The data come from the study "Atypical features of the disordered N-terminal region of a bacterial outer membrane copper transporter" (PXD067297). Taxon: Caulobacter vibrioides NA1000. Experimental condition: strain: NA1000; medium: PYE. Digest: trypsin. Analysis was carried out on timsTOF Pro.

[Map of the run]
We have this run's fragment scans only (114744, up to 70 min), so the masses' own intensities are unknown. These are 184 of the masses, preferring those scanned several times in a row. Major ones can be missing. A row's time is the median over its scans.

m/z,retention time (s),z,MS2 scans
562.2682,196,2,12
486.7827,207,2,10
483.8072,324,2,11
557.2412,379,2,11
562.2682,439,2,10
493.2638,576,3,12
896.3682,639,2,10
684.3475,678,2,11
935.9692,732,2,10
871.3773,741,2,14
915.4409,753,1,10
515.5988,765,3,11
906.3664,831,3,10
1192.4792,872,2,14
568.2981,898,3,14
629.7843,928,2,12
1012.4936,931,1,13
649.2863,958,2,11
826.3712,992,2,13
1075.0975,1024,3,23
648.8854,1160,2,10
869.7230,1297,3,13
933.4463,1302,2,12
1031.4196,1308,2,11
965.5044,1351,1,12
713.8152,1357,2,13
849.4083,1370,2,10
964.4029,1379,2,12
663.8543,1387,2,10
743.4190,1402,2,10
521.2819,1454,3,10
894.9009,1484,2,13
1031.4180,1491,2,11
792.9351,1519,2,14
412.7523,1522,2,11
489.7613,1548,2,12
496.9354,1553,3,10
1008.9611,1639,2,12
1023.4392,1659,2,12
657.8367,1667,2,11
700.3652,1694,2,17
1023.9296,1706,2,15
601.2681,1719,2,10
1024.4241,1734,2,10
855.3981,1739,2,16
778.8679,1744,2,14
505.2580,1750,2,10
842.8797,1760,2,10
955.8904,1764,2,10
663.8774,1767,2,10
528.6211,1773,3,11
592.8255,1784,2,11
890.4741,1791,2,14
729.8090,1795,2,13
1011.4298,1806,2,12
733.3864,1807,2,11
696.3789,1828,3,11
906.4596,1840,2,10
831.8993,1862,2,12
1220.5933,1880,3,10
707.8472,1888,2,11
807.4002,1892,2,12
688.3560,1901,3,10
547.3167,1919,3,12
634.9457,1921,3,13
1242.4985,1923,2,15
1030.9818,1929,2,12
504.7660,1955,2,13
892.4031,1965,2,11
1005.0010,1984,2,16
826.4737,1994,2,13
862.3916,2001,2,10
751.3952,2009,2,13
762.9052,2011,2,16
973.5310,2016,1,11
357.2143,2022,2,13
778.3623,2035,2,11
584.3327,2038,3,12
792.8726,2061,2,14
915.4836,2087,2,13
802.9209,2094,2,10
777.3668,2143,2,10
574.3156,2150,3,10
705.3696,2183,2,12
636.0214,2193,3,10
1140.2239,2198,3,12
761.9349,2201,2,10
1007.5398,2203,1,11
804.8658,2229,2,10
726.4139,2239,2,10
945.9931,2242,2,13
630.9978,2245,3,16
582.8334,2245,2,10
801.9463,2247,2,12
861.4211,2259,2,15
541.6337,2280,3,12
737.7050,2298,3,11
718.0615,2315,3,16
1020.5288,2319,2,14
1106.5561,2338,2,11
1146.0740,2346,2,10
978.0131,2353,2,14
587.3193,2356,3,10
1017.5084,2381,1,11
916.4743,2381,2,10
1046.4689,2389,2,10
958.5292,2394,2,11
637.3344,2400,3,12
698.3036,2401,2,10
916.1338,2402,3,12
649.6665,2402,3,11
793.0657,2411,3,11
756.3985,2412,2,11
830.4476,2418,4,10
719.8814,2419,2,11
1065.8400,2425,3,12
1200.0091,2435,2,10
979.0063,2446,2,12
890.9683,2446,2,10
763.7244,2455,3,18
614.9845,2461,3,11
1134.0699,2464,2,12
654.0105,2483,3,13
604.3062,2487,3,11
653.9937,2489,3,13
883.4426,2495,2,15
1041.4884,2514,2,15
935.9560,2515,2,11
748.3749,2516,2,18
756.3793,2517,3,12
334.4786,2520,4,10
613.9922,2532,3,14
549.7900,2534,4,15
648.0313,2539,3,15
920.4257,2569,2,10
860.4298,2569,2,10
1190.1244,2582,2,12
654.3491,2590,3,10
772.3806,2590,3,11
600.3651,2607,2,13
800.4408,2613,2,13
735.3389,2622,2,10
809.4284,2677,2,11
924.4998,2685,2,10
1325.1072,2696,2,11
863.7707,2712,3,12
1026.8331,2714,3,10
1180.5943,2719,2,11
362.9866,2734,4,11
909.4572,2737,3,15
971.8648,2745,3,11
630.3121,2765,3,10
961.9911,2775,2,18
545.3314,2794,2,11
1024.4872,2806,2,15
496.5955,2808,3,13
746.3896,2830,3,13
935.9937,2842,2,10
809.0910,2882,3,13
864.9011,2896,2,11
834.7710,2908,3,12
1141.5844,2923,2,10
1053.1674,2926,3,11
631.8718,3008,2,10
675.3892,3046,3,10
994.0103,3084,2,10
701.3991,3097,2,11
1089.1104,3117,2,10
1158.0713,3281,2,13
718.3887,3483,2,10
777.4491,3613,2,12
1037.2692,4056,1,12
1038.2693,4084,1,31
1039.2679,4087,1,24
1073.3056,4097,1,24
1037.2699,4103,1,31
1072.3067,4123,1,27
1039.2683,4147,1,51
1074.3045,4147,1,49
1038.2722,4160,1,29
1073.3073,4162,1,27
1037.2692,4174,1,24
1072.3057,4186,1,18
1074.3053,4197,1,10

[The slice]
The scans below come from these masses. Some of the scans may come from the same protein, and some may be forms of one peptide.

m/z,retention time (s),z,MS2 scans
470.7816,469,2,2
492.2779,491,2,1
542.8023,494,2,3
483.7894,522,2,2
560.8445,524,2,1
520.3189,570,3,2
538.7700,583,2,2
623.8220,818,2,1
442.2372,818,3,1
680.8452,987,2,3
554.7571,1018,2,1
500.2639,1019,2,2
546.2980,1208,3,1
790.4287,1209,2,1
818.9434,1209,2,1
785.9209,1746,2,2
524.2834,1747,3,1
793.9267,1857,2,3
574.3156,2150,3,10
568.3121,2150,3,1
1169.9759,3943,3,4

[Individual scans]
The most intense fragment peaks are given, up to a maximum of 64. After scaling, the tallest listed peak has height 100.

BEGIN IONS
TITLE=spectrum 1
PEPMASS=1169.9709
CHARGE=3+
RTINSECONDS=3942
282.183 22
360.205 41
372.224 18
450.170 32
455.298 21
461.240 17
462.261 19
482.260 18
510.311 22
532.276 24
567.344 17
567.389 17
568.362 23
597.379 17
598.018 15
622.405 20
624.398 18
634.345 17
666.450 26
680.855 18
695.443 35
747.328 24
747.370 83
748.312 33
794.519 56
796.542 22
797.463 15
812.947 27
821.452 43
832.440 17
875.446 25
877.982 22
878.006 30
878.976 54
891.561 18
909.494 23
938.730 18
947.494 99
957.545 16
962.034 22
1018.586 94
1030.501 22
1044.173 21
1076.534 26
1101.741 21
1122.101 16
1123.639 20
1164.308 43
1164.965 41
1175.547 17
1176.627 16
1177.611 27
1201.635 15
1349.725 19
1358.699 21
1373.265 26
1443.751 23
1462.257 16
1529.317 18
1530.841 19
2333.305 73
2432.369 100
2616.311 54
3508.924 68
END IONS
Plausible peptides: {"LVQIIGAVVDIEFDGALPAILNAVETVNTATGQR": 0.90}
Protein: ATP synthase subunit beta (atpD, Q9A2V9)
Fragment matches:
* 282.183 = internal ALP
* 360.205 = y3
* 461.240 = y4
* 532.276 = y5
* 567.389 = b5
* 624.398 = b6
* 680.855 = y13²⁺
* 695.443 = b7
* 747.370 = y7
* 794.519 = b8
* 877.982 = y17²⁺
* 947.494 = y9
* 1076.534 = y10
* 1164.308 = parent-NH3³⁺
* 1462.257 = y29-H2O²⁺
* 2333.305 = b23
* 2432.369 = b24

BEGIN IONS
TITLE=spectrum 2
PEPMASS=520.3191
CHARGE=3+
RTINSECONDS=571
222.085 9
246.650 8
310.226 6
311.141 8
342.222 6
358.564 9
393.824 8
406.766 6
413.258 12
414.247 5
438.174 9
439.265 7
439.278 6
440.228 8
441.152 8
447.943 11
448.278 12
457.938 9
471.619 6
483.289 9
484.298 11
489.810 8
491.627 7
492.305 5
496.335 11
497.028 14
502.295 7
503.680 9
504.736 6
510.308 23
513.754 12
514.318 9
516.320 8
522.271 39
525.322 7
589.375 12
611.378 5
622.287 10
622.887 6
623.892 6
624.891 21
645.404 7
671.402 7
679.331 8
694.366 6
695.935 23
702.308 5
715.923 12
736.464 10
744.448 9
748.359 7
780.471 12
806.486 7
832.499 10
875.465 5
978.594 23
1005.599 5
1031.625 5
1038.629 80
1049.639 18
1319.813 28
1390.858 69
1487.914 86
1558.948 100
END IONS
Plausible peptides: {"APAAAKAPAAKKPAAPK": 0.99}
Protein: ATP synthase subunit beta (atpD, Q9A2V9)
Fragment matches:
* 246.650 = b6-H2O²⁺
* 439.265 = internal PAAAK
* 483.289 = y5
* 489.810 = y10²⁺
* 510.308 = b6
* 514.318 = parent-H2O³⁺
* 525.322 = y11²⁺
* 589.375 = y12²⁺
* 611.378 = y6
* 622.887 = b14²⁺
* 624.891 = y13²⁺
* 695.935 = y15²⁺
* 744.448 = y16²⁺
* 978.594 = y10
* 1049.639 = y11
* 1319.813 = y14
* 1390.858 = y15
* 1487.914 = y16
* 1558.948 = parent

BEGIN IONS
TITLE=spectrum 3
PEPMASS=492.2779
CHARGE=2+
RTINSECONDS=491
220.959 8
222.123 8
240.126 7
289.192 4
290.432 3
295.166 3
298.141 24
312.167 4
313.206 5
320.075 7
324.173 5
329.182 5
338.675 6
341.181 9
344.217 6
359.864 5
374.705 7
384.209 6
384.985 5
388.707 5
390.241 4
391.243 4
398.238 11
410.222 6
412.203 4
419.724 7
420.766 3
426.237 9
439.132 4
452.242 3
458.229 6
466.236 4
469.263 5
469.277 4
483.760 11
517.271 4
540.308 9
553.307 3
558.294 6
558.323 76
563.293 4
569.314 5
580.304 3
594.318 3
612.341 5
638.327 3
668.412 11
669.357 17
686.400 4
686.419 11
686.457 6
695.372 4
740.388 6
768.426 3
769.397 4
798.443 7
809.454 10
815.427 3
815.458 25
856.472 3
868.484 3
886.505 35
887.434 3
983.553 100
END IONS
Plausible peptides: {"PAEKPATAAK": 0.99}
Protein: ATP synthase subunit beta (atpD, Q9A2V9)
Fragment matches:
* 289.192 = y3
* 298.141 = b3
* 329.182 = internal AEK
* 341.181 = internal PATA
* 374.705 = b8-H2O²⁺
* 390.241 = y4
* 398.238 = a4
* 410.222 = b9-H2O²⁺
* 426.237 = b4
* 483.760 = parent-NH3²⁺
* 540.308 = y6-H2O
* 558.323 = y6
* 594.318 = b6
* 668.412 = y7-H2O
* 686.419 = y7
* 695.372 = b7
* 798.443 = y8-NH3
* 815.458 = y8
* 868.484 = y9-H2O
* 886.505 = y9
* 983.553 = parent

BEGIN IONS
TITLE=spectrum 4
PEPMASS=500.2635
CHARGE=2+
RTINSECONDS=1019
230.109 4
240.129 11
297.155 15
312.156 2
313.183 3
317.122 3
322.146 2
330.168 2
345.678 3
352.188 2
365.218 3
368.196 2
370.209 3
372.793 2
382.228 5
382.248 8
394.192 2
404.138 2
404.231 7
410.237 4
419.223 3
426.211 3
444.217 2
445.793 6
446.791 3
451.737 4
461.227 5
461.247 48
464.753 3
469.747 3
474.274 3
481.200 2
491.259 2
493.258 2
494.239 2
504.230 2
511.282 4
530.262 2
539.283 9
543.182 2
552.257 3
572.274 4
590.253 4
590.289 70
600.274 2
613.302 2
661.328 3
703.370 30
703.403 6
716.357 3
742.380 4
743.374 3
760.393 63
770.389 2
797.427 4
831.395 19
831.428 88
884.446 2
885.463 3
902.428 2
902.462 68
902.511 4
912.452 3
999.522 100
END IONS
Plausible peptides: {"PAAGLEGATGR": 0.99}
Protein: ATP synthase subunit beta (atpD, Q9A2V9)
Fragment matches:
* 297.155 = b4
* 313.183 = internal AAGL
* 352.188 = y7²⁺
* 404.231 = y4
* 410.237 = b5
* 444.217 = y5-NH3
* 451.737 = y10²⁺
* 461.247 = y5
* 491.259 = parent-H2O²⁺
* 539.283 = b6
* 572.274 = y6-H2O
* 590.289 = y6
* 703.370 = y7
* 742.380 = y8-H2O
* 743.374 = y8-NH3
* 760.393 = y8
* 831.428 = y9
* 884.446 = y10-H2O
* 902.462 = y10
* 999.522 = parent

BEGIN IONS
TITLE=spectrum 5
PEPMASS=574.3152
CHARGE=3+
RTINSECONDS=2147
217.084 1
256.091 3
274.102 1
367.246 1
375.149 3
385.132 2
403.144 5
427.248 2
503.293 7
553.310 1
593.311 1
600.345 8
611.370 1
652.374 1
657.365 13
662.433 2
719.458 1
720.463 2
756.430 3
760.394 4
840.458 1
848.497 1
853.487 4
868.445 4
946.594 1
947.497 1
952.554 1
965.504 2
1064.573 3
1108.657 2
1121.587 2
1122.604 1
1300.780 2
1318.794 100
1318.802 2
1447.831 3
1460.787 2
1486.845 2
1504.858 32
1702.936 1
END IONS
Plausible peptides: {"DTGEPIRVPVGPGTLGR": 0.99}
Protein: ATP synthase subunit beta (atpD, Q9A2V9)
Fragment matches:
* 217.084 = b2
* 256.091 = b3-H2O
* 274.102 = b3
* 367.246 = internal PIR
* 375.149 = a4
* 385.132 = b4-H2O
* 403.144 = b4
* 427.248 = y9²⁺
* 503.293 = y5
* 600.345 = y6
* 611.370 = y12²⁺
* 657.365 = y7
* 662.433 = internal PIRVPV
* 756.430 = y8
* 840.458 = a8
* 853.487 = y9
* 868.445 = b8
* 947.497 = b9-H2O
* 952.554 = y10
* 965.504 = b9
* 1064.573 = b10
* 1108.657 = y11
* 1121.587 = b11
* 1300.780 = y13-H2O
* 1318.794 = y13
* 1447.831 = y14
* 1486.845 = y15-H2O
* 1504.858 = y15

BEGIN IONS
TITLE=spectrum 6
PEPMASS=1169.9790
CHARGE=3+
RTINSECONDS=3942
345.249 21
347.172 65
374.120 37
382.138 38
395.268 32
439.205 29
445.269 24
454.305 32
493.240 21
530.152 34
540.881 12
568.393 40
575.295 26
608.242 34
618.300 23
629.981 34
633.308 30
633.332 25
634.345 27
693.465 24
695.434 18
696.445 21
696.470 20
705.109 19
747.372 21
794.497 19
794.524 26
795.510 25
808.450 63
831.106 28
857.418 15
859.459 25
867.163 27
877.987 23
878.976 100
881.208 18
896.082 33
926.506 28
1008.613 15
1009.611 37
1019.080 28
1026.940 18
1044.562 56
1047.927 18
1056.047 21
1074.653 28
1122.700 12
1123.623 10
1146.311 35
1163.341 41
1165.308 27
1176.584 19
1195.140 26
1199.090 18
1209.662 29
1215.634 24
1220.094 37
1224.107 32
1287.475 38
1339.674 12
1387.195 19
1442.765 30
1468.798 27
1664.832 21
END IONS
The same precursor as scan 1 and at about the same time. Shared peaks include that scan's b7, b8, y7 and y17²⁺.
Plausible peptides: {"LVQIIGAVVDIEFDGALPAILNAVETVNTATGQR": 0.75, "LQVLLDQQQQGFNDGVVGRTLPVLFEKPGRR": 0.05}
Protein: ATP synthase subunit beta (atpD, Q9A2V9), if the peptide is right
Fragment matches for the first candidate:
* 454.305 = b4
* 633.332 = y6
* 695.434 = b7
* 747.372 = y7
* 794.524 = b8
* 877.987 = y17²⁺
* 1008.613 = b10
* 1056.047 = y21²⁺
* 1442.765 = y28²⁺

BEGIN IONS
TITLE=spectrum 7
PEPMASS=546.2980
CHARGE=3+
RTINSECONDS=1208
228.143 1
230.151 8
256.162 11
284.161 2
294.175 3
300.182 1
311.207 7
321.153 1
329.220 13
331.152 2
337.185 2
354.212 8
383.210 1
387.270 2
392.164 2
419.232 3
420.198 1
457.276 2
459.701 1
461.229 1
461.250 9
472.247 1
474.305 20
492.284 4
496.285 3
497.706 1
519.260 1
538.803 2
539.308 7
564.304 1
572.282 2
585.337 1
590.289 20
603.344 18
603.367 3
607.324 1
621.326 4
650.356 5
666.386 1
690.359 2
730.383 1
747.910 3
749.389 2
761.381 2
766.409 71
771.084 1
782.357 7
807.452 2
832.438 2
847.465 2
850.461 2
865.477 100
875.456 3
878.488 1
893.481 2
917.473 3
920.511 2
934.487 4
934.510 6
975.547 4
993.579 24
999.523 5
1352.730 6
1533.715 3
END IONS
Plausible peptides: {"AAAAPK(+57.02)APAAGLEGATGR": 0.35}
Protein: ATP synthase subunit beta (atpD, Q9A2V9), if the peptide is right
Fragment matches:
* 461.250 = y5
* 572.282 = y6-H2O
* 590.289 = y6
* 747.910 = y16²⁺
* 917.473 = b11-NH3
* 934.510 = b11
* 999.523 = y11
* 1352.730 = y14

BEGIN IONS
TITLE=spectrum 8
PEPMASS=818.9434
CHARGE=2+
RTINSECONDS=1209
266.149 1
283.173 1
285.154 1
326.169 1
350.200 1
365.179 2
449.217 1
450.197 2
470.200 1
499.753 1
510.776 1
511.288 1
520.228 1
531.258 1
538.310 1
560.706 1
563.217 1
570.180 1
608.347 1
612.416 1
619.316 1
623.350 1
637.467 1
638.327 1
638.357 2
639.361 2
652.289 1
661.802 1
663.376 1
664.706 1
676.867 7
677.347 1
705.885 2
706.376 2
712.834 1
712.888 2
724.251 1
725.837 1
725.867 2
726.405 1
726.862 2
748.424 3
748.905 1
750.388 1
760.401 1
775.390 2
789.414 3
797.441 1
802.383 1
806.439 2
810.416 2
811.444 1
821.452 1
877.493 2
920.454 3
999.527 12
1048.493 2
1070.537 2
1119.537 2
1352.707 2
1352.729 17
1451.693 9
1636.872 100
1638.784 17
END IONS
Plausible peptides: no reliable match

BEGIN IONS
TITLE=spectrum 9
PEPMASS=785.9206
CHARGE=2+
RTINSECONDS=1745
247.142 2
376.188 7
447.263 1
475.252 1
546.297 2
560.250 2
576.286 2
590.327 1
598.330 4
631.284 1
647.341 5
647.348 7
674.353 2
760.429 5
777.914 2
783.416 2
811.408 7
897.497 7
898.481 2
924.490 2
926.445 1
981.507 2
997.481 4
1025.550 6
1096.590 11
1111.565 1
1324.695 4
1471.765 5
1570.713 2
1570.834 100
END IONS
Plausible peptides: {"VFEVAQHLGQSTVR": 0.99}
Protein: ATP synthase subunit beta (atpD, Q9A2V9)
Fragment matches:
* 247.142 = b2
* 376.188 = b3
* 447.263 = a4
* 475.252 = b4
* 546.297 = b5
* 590.327 = y5
* 598.330 = y11²⁺
* 647.348 = y6
* 674.353 = b6
* 760.429 = y7
* 783.416 = a7
* 811.408 = b7
* 897.497 = y8
* 924.490 = b8
* 981.507 = b9
* 1025.550 = y9
* 1096.590 = y10
* 1324.695 = y12
* 1471.765 = y13
* 1570.834 = parent

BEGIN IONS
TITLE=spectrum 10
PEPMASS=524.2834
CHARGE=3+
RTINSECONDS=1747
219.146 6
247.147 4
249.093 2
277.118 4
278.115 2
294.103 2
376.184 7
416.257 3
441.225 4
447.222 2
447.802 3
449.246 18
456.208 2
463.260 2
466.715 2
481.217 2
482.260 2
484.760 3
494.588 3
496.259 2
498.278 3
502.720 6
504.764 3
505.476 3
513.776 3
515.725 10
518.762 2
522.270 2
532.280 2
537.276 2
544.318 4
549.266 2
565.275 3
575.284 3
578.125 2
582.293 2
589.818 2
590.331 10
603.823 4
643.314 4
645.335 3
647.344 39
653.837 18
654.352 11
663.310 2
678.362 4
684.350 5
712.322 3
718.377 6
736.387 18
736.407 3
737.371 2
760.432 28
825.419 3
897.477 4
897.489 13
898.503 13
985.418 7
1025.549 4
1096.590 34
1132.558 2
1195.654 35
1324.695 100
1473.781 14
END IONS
Same neutral mass as scan 9, at another charge and at about the same time. The peaks in common include scan 9's b3, y5, y6, y7, y8, y9, y10 and y12.
Plausible peptides: {"VFEVAQHLGQSTVR": 0.99}
Protein: ATP synthase subunit beta (atpD, Q9A2V9)
Fragment matches:
* 219.146 = a2
* 247.147 = b2
* 277.118 = internal FE
* 376.184 = b3
* 447.222 = internal FEVA
* 449.246 = y8²⁺
* 482.260 = b9-H2O²⁺
* 504.764 = y9-NH3²⁺
* 589.818 = y11-NH3²⁺
* 590.331 = y5
* 647.344 = y6
* 653.837 = y12-H2O²⁺
* 736.387 = y13²⁺
* 760.432 = y7
* 897.489 = y8
* 1025.549 = y9
* 1096.590 = y10
* 1195.654 = y11
* 1324.695 = y12

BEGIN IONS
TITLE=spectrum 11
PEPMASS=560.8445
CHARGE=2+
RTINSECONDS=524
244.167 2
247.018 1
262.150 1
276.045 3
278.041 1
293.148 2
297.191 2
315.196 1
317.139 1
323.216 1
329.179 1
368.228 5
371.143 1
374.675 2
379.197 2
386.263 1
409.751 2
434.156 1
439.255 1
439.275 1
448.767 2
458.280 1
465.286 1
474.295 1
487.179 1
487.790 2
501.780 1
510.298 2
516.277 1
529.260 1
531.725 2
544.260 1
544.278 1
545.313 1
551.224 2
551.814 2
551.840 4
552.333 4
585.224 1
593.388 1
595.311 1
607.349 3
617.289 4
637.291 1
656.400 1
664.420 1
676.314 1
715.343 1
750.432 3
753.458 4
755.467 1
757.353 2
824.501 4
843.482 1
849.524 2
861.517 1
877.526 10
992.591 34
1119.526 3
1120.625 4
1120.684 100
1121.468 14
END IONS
Plausible peptides: {"KPAAPKAAAAPK": 0.99}
Protein: ATP synthase subunit beta (atpD, Q9A2V9)
Fragment matches:
* 244.167 = y2
* 297.191 = b3
* 368.228 = b4
* 439.275 = b10²⁺
* 465.286 = b5
* 487.790 = b11²⁺
* 551.840 = parent-H2O²⁺
* 552.333 = parent-NH3²⁺
* 593.388 = b6
* 656.400 = y7
* 664.420 = b7
* 753.458 = y8
* 824.501 = y9
* 877.526 = b10
* 992.591 = y11
* 1120.684 = parent

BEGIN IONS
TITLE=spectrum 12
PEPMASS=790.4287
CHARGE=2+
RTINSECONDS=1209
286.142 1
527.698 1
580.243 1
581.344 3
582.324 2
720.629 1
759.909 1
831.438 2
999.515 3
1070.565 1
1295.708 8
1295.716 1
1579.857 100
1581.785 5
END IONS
Plausible peptides: {"AAAAPKAPAAGLEGATGR": 0.60}
Protein: ATP synthase subunit beta (atpD, Q9A2V9), if the peptide is right
Fragment matches:
* 581.344 = b7
* 831.438 = y9
* 999.515 = y11
* 1070.565 = y12
* 1295.708 = y14
* 1579.857 = parent

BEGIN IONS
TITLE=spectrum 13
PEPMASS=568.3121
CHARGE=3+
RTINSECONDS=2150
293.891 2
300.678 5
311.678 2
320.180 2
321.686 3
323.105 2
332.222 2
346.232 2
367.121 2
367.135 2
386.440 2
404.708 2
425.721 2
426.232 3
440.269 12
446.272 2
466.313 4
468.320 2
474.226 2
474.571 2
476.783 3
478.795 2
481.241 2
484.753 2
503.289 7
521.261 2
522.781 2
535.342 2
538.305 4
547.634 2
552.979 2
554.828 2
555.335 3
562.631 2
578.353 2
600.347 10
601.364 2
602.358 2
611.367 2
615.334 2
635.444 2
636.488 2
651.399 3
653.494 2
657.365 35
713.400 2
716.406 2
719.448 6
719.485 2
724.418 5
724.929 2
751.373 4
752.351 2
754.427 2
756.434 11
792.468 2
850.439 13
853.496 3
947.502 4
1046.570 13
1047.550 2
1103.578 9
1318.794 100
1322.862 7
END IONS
Plausible peptides: {"DT(-18.01)GEPIRVPVGPGTLGR": 0.50, "D(-18.01)TGEPIRVPVGPGTLGR": 0.40}
Protein: ATP synthase subunit beta (atpD, Q9A2V9)
Fragment matches for the first candidate:
* 300.678 = y6²⁺
* 320.180 = y7-H2O²⁺
* 367.121 = b4-H2O
* 425.721 = b8²⁺
* 426.232 = internal PGTLG
* 446.272 = y4
* 466.313 = internal PIRV
* 476.783 = y10²⁺
* 503.289 = y5
* 554.828 = y11²⁺
* 562.631 = parent-NH3³⁺
* 600.347 = y6
* 611.367 = y12²⁺
* 651.399 = y13-NH3²⁺
* 657.365 = y7
* 724.418 = y14²⁺
* 751.373 = b7
* 756.434 = y8
* 850.439 = b8
* 853.496 = y9
* 947.502 = b9
* 1046.570 = b10
* 1103.578 = b11
* 1318.794 = y13

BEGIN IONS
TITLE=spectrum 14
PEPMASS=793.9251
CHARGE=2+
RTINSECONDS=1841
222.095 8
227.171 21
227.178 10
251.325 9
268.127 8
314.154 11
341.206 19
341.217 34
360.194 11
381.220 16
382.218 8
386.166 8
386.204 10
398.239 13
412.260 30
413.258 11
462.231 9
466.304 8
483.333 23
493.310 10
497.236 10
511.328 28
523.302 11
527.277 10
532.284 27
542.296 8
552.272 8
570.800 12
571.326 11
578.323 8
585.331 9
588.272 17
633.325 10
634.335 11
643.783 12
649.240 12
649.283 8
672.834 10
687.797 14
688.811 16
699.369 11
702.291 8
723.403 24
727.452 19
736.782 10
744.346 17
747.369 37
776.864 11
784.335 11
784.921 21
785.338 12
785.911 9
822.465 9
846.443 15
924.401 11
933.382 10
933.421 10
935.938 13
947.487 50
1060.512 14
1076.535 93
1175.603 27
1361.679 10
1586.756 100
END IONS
Compared with scan 1, this peptide measures about 1921.06 Da lighter. The peaks in common include that scan's y5, y7, y9 and y10. Shifted by that mass: that scan's b23 to 412.260 (b4 here).
Plausible peptides: {"ILNAVETVNTATGQR": 0.99}
Protein: ATP synthase subunit beta (atpD, Q9A2V9)
Fragment matches:
* 227.178 = b2
* 341.217 = b3
* 360.194 = y3
* 386.204 = internal VNTA
* 398.239 = internal LNAV
* 412.260 = b4
* 493.310 = b5-H2O
* 511.328 = b5
* 532.284 = y5
* 633.325 = y6
* 723.403 = b7-H2O
* 747.369 = y7
* 784.921 = parent-H2O²⁺
* 822.465 = b8-H2O
* 846.443 = y8
* 947.487 = y9
* 1076.535 = y10
* 1175.603 = y11

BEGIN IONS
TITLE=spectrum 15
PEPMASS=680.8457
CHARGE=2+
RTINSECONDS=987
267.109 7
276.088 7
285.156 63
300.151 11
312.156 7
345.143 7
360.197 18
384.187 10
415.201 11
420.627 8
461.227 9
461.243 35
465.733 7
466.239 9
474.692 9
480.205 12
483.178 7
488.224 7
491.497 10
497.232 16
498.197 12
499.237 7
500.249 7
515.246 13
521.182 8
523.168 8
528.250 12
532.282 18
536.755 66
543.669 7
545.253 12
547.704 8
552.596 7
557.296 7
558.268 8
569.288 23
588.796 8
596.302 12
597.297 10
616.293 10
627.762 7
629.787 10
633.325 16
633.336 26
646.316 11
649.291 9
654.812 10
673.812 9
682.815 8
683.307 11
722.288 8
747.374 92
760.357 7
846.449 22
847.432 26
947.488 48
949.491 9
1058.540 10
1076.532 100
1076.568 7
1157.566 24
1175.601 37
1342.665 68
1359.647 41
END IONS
Compared with scan 14, this peptide measures about 226.16 Da lighter. Recurring here: that scan's y3, y5, y6, y7, y8, y9, y10 and y11.
Plausible peptides: {"NAVETVNTATGQR": 0.99}
Protein: ATP synthase subunit beta (atpD, Q9A2V9)
Fragment matches:
* 285.156 = b3
* 360.197 = y3
* 461.243 = y4
* 465.733 = y9-NH3²⁺
* 497.232 = b5-H2O
* 515.246 = b5
* 532.282 = y5
* 596.302 = b6-H2O
* 597.297 = b6-NH3
* 616.293 = y6-NH3
* 633.336 = y6
* 747.374 = y7
* 846.449 = y8
* 947.488 = y9
* 1058.540 = y10-H2O
* 1076.532 = y10
* 1175.601 = y11

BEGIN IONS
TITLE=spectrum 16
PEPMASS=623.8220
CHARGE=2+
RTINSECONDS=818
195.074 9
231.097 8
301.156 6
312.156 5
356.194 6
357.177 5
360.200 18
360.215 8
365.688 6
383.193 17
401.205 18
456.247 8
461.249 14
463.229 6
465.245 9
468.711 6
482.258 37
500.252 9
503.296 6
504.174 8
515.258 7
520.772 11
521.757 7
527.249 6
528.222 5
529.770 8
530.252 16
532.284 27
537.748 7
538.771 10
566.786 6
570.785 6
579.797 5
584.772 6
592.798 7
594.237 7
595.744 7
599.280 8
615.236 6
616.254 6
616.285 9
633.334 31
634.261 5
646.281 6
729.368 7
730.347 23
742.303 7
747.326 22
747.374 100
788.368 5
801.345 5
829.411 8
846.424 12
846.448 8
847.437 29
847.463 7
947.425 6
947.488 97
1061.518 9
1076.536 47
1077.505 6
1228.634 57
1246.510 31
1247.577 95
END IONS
Relative to scan 15, the neutral mass is about 114.05 Da lighter. Recurring here: that scan's y3, y4, y5, y6, y7, y8, y9 and y10. Moved by the same mass: scan 15's b5 to 401.205 (b4 here).
Plausible peptides: {"AVETVNTATGQR": 0.99}
Protein: ATP synthase subunit beta (atpD, Q9A2V9)
Fragment matches:
* 231.097 = internal ET
* 360.200 = y3
* 383.193 = b4-H2O
* 401.205 = b4
* 461.249 = y4
* 465.245 = y9-H2O²⁺
* 482.258 = b5-H2O
* 515.258 = y5-NH3
* 529.770 = y10-H2O²⁺
* 530.252 = y10-NH3²⁺
* 532.284 = y5
* 538.771 = y10²⁺
* 579.797 = y11-NH3²⁺
* 633.334 = y6
* 729.368 = y7-H2O
* 730.347 = y7-NH3
* 747.374 = y7
* 829.411 = y8-NH3
* 846.448 = y8
* 947.488 = y9
* 1076.536 = y10

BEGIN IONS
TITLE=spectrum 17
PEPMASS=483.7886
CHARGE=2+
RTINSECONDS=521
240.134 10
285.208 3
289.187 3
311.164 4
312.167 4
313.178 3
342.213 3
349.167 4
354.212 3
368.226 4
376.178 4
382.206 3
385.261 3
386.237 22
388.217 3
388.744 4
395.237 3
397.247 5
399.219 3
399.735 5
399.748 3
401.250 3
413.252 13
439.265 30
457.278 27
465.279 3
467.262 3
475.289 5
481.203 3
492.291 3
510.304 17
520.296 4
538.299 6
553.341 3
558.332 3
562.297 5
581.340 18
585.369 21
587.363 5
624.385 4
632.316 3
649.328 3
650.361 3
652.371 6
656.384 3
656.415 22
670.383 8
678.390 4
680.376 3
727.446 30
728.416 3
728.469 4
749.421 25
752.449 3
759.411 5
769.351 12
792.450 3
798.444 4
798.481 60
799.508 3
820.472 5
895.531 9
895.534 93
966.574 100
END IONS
Relative to scan 2, the neutral mass is about 592.37 Da lighter. Recurring here: scan 2's b6. Shifted by that mass, divided by the ion's charge: scan 2's y14 to 727.446 (y8 here), y15 to 798.481 (y9 here), y15²⁺ to 399.748 (y9²⁺ here), y16 to 895.534 (y10 here).
Plausible peptides: {"APAAAKAPAAK": 0.99}
Protein: ATP synthase subunit beta (atpD, Q9A2V9)
Fragment matches:
* 240.134 = b3
* 289.187 = y3
* 342.213 = internal AAAK
* 354.212 = a5
* 368.226 = y4-H2O
* 382.206 = b5
* 386.237 = y4
* 399.748 = y9²⁺
* 439.265 = internal PAAAK
* 457.278 = y5
* 492.291 = b6-H2O
* 510.304 = b6
* 581.340 = b7
* 585.369 = y6
* 656.415 = y7
* 678.390 = b8
* 727.446 = y8
* 749.421 = b9
* 798.481 = y9
* 820.472 = b10
* 895.534 = y10
* 966.574 = parent

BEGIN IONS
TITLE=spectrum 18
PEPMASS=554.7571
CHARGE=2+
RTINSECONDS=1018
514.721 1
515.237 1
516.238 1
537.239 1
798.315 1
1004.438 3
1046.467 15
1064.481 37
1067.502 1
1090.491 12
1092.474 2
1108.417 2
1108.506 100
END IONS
Plausible peptides: no confident match

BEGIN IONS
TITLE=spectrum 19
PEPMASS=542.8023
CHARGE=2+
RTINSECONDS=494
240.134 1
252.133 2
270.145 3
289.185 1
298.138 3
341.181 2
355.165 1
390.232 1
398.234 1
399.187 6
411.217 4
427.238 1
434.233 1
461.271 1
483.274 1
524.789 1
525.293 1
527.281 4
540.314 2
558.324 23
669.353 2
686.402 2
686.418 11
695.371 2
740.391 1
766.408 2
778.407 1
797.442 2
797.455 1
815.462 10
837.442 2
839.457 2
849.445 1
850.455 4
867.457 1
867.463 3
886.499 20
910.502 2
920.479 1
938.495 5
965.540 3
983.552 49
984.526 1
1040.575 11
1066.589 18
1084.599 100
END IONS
Relative to scan 3, the neutral mass is about 101.05 Da heavier. Recurring here: that scan's y3, y4, y6, y7, y8 and y9. Shifted by that mass: scan 3's b3 to 399.187 (b4 here), b4 to 527.281 (b5 here), b6 to 695.371 (b7 here).
Plausible peptides: {"TPAEKPATAAK": 0.99}
Protein: ATP synthase subunit beta (atpD, Q9A2V9)
Fragment matches:
* 252.133 = b3-H2O
* 270.145 = b3
* 289.185 = y3
* 298.138 = internal PAE
* 341.181 = internal PATA
* 390.232 = y4
* 399.187 = b4
* 434.233 = b9²⁺
* 461.271 = y5
* 483.274 = y10-H2O²⁺
* 527.281 = b5
* 540.314 = y6-H2O
* 558.324 = y6
* 686.418 = y7
* 695.371 = b7
* 778.407 = b8-H2O
* 797.455 = y8-H2O
* 815.462 = y8
* 839.457 = a9
* 849.445 = b9-H2O
* 867.457 = b9
* 886.499 = y9
* 910.502 = a10
* 920.479 = b10-H2O
* 938.495 = b10
* 965.540 = y10-H2O
* 983.552 = y10
* 1084.599 = parent

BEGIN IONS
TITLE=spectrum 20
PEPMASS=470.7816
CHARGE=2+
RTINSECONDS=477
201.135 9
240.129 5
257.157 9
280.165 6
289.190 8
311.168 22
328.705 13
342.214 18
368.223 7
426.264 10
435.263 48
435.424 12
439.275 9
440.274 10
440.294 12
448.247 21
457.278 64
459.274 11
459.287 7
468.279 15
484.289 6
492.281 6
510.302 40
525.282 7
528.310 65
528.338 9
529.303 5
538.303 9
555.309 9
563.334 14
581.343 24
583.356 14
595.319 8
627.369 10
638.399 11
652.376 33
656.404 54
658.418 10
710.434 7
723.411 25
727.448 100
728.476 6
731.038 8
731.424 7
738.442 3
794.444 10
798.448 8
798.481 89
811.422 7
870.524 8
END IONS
Plausible peptides: {"AAAAKAPAAAK": 0.98}
Protein: ATP synthase subunit beta (atpD, Q9A2V9)
Fragment matches:
* 289.190 = y3
* 311.168 = internal APAA
* 328.705 = y7²⁺
* 342.214 = y4-H2O
* 435.263 = y10²⁺
* 457.278 = y5
* 484.289 = b6
* 528.310 = y6
* 563.334 = b7-H2O
* 581.343 = b7
* 652.376 = b8
* 656.404 = y7
* 723.411 = b9
* 727.448 = y8
* 794.444 = b10
* 798.481 = y9

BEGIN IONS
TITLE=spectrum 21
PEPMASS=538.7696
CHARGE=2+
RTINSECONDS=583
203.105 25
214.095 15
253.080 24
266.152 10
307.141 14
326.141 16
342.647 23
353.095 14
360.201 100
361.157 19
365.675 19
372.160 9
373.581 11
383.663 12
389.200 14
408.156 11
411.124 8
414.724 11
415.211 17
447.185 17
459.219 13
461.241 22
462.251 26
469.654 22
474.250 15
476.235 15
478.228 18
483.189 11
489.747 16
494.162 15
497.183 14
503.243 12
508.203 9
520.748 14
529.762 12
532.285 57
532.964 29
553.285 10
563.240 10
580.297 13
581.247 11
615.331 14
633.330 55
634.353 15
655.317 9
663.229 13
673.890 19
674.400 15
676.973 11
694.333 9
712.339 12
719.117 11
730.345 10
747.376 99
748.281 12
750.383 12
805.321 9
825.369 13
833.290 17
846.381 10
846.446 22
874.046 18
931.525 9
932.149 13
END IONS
Relative to scan 16, this peptide measures about 170.10 Da lighter. Recurring here: that scan's y3, y5, y6, y7 and y8.
Plausible peptides: {"ETVNTATGQR": 0.99}
Protein: ATP synthase subunit beta (atpD, Q9A2V9)
Fragment matches:
* 203.105 = a2
* 360.201 = y3
* 365.675 = y7-NH3²⁺
* 414.724 = y8-H2O²⁺
* 415.211 = y8-NH3²⁺
* 474.250 = y9²⁺
* 529.762 = parent-H2O²⁺
* 532.285 = y5
* 633.330 = y6
* 730.345 = y7-NH3
* 747.376 = y7
* 846.446 = y8

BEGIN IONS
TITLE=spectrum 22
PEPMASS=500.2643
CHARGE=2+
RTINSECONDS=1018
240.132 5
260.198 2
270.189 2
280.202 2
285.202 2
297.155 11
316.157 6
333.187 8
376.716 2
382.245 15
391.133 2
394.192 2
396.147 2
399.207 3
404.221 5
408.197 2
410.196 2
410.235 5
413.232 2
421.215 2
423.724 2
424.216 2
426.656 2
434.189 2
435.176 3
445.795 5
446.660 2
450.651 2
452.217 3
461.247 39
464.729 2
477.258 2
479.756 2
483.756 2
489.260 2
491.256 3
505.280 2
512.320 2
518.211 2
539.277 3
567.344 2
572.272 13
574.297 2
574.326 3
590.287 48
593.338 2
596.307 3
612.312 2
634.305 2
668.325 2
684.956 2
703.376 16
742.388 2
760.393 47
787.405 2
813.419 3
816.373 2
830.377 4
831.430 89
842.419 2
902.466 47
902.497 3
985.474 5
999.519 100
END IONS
Same precursor as scan 4 and at about the same time. Recurring here: scan 4's b6, y4, y5, y6, y7, y8, y9 and y10.
Plausible peptides: {"PAAGLEGATGR": 0.99}
Protein: ATP synthase subunit beta (atpD, Q9A2V9)
Fragment matches:
* 240.132 = b3
* 297.155 = b4
* 316.157 = y3-NH3
* 333.187 = y3
* 382.245 = a5
* 404.221 = y4
* 410.235 = b5
* 461.247 = y5
* 491.256 = parent-H2O²⁺
* 539.277 = b6
* 572.272 = y6-H2O
* 590.287 = y6
* 596.307 = b7
* 703.376 = y7
* 742.388 = y8-H2O
* 760.393 = y8
* 813.419 = y9-H2O
* 831.430 = y9
* 902.466 = y10
* 999.519 = parent

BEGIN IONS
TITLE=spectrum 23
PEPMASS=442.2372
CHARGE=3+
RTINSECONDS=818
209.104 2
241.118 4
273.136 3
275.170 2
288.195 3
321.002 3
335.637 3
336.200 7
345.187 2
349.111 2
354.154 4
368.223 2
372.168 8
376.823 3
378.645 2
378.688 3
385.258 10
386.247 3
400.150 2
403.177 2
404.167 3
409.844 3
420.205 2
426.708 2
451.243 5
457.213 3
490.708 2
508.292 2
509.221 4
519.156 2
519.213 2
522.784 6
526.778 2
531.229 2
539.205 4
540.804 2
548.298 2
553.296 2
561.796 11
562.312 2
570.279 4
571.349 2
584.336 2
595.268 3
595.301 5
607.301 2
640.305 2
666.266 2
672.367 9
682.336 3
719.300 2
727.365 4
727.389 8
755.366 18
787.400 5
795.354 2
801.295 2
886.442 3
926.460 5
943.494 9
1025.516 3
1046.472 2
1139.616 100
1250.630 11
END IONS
Plausible peptides: {"GQPVRDTGEPIR": 0.90}
Protein: ATP synthase subunit beta (atpD, Q9A2V9)
Fragment matches:
* 385.258 = y3
* 561.796 = y10-NH3²⁺
* 672.367 = y6
* 787.400 = y7
* 926.460 = y8-NH3
* 943.494 = y8
* 1139.616 = y10

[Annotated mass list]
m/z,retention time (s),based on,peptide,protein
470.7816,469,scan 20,AAAAKAPAAAK,atpD
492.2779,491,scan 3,PAEKPATAAK,atpD
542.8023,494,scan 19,TPAEKPATAAK,atpD
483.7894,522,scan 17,APAAAKAPAAK,atpD
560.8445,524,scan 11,KPAAPKAAAAPK,atpD
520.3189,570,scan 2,APAAAKAPAAKKPAAPK,atpD
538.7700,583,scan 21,ETVNTATGQR,atpD
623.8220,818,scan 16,AVETVNTATGQR,atpD
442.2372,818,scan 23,GQPVRDTGEPIR,atpD
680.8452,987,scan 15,NAVETVNTATGQR,atpD
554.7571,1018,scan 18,unlabelled,-
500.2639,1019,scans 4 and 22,PAAGLEGATGR,atpD
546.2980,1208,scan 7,AAAAPK(+57.02)APAAGLEGATGR (only a guess),"atpD, if the peptide is right"
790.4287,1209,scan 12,AAAAPKAPAAGLEGATGR (uncertain),"atpD, if the peptide is right"
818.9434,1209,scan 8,unlabelled,-
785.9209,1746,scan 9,VFEVAQHLGQSTVR,atpD
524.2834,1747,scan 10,VFEVAQHLGQSTVR,atpD
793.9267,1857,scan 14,ILNAVETVNTATGQR,atpD
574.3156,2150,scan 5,DTGEPIRVPVGPGTLGR,atpD
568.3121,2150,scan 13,DT(-18.01)GEPIRVPVGPGTLGR (site uncertain),atpD
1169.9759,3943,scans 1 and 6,LVQIIGAVVDIEFDGALPAILNAVETVNTATGQR,atpD

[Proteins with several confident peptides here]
- Scans 1, 2, 3, 4, 5, 9, 10, 11, 13, 14, 15, 16, 17, 19, 20, 21, 22 and 23: 15 peptides of ATP synthase subunit beta (atpD, Q9A2V9). These scans cover residues 4-48, 56-100, 102-115 and 128-149 of its 539 residues. Scans 6, 7 and 12 may belong here too.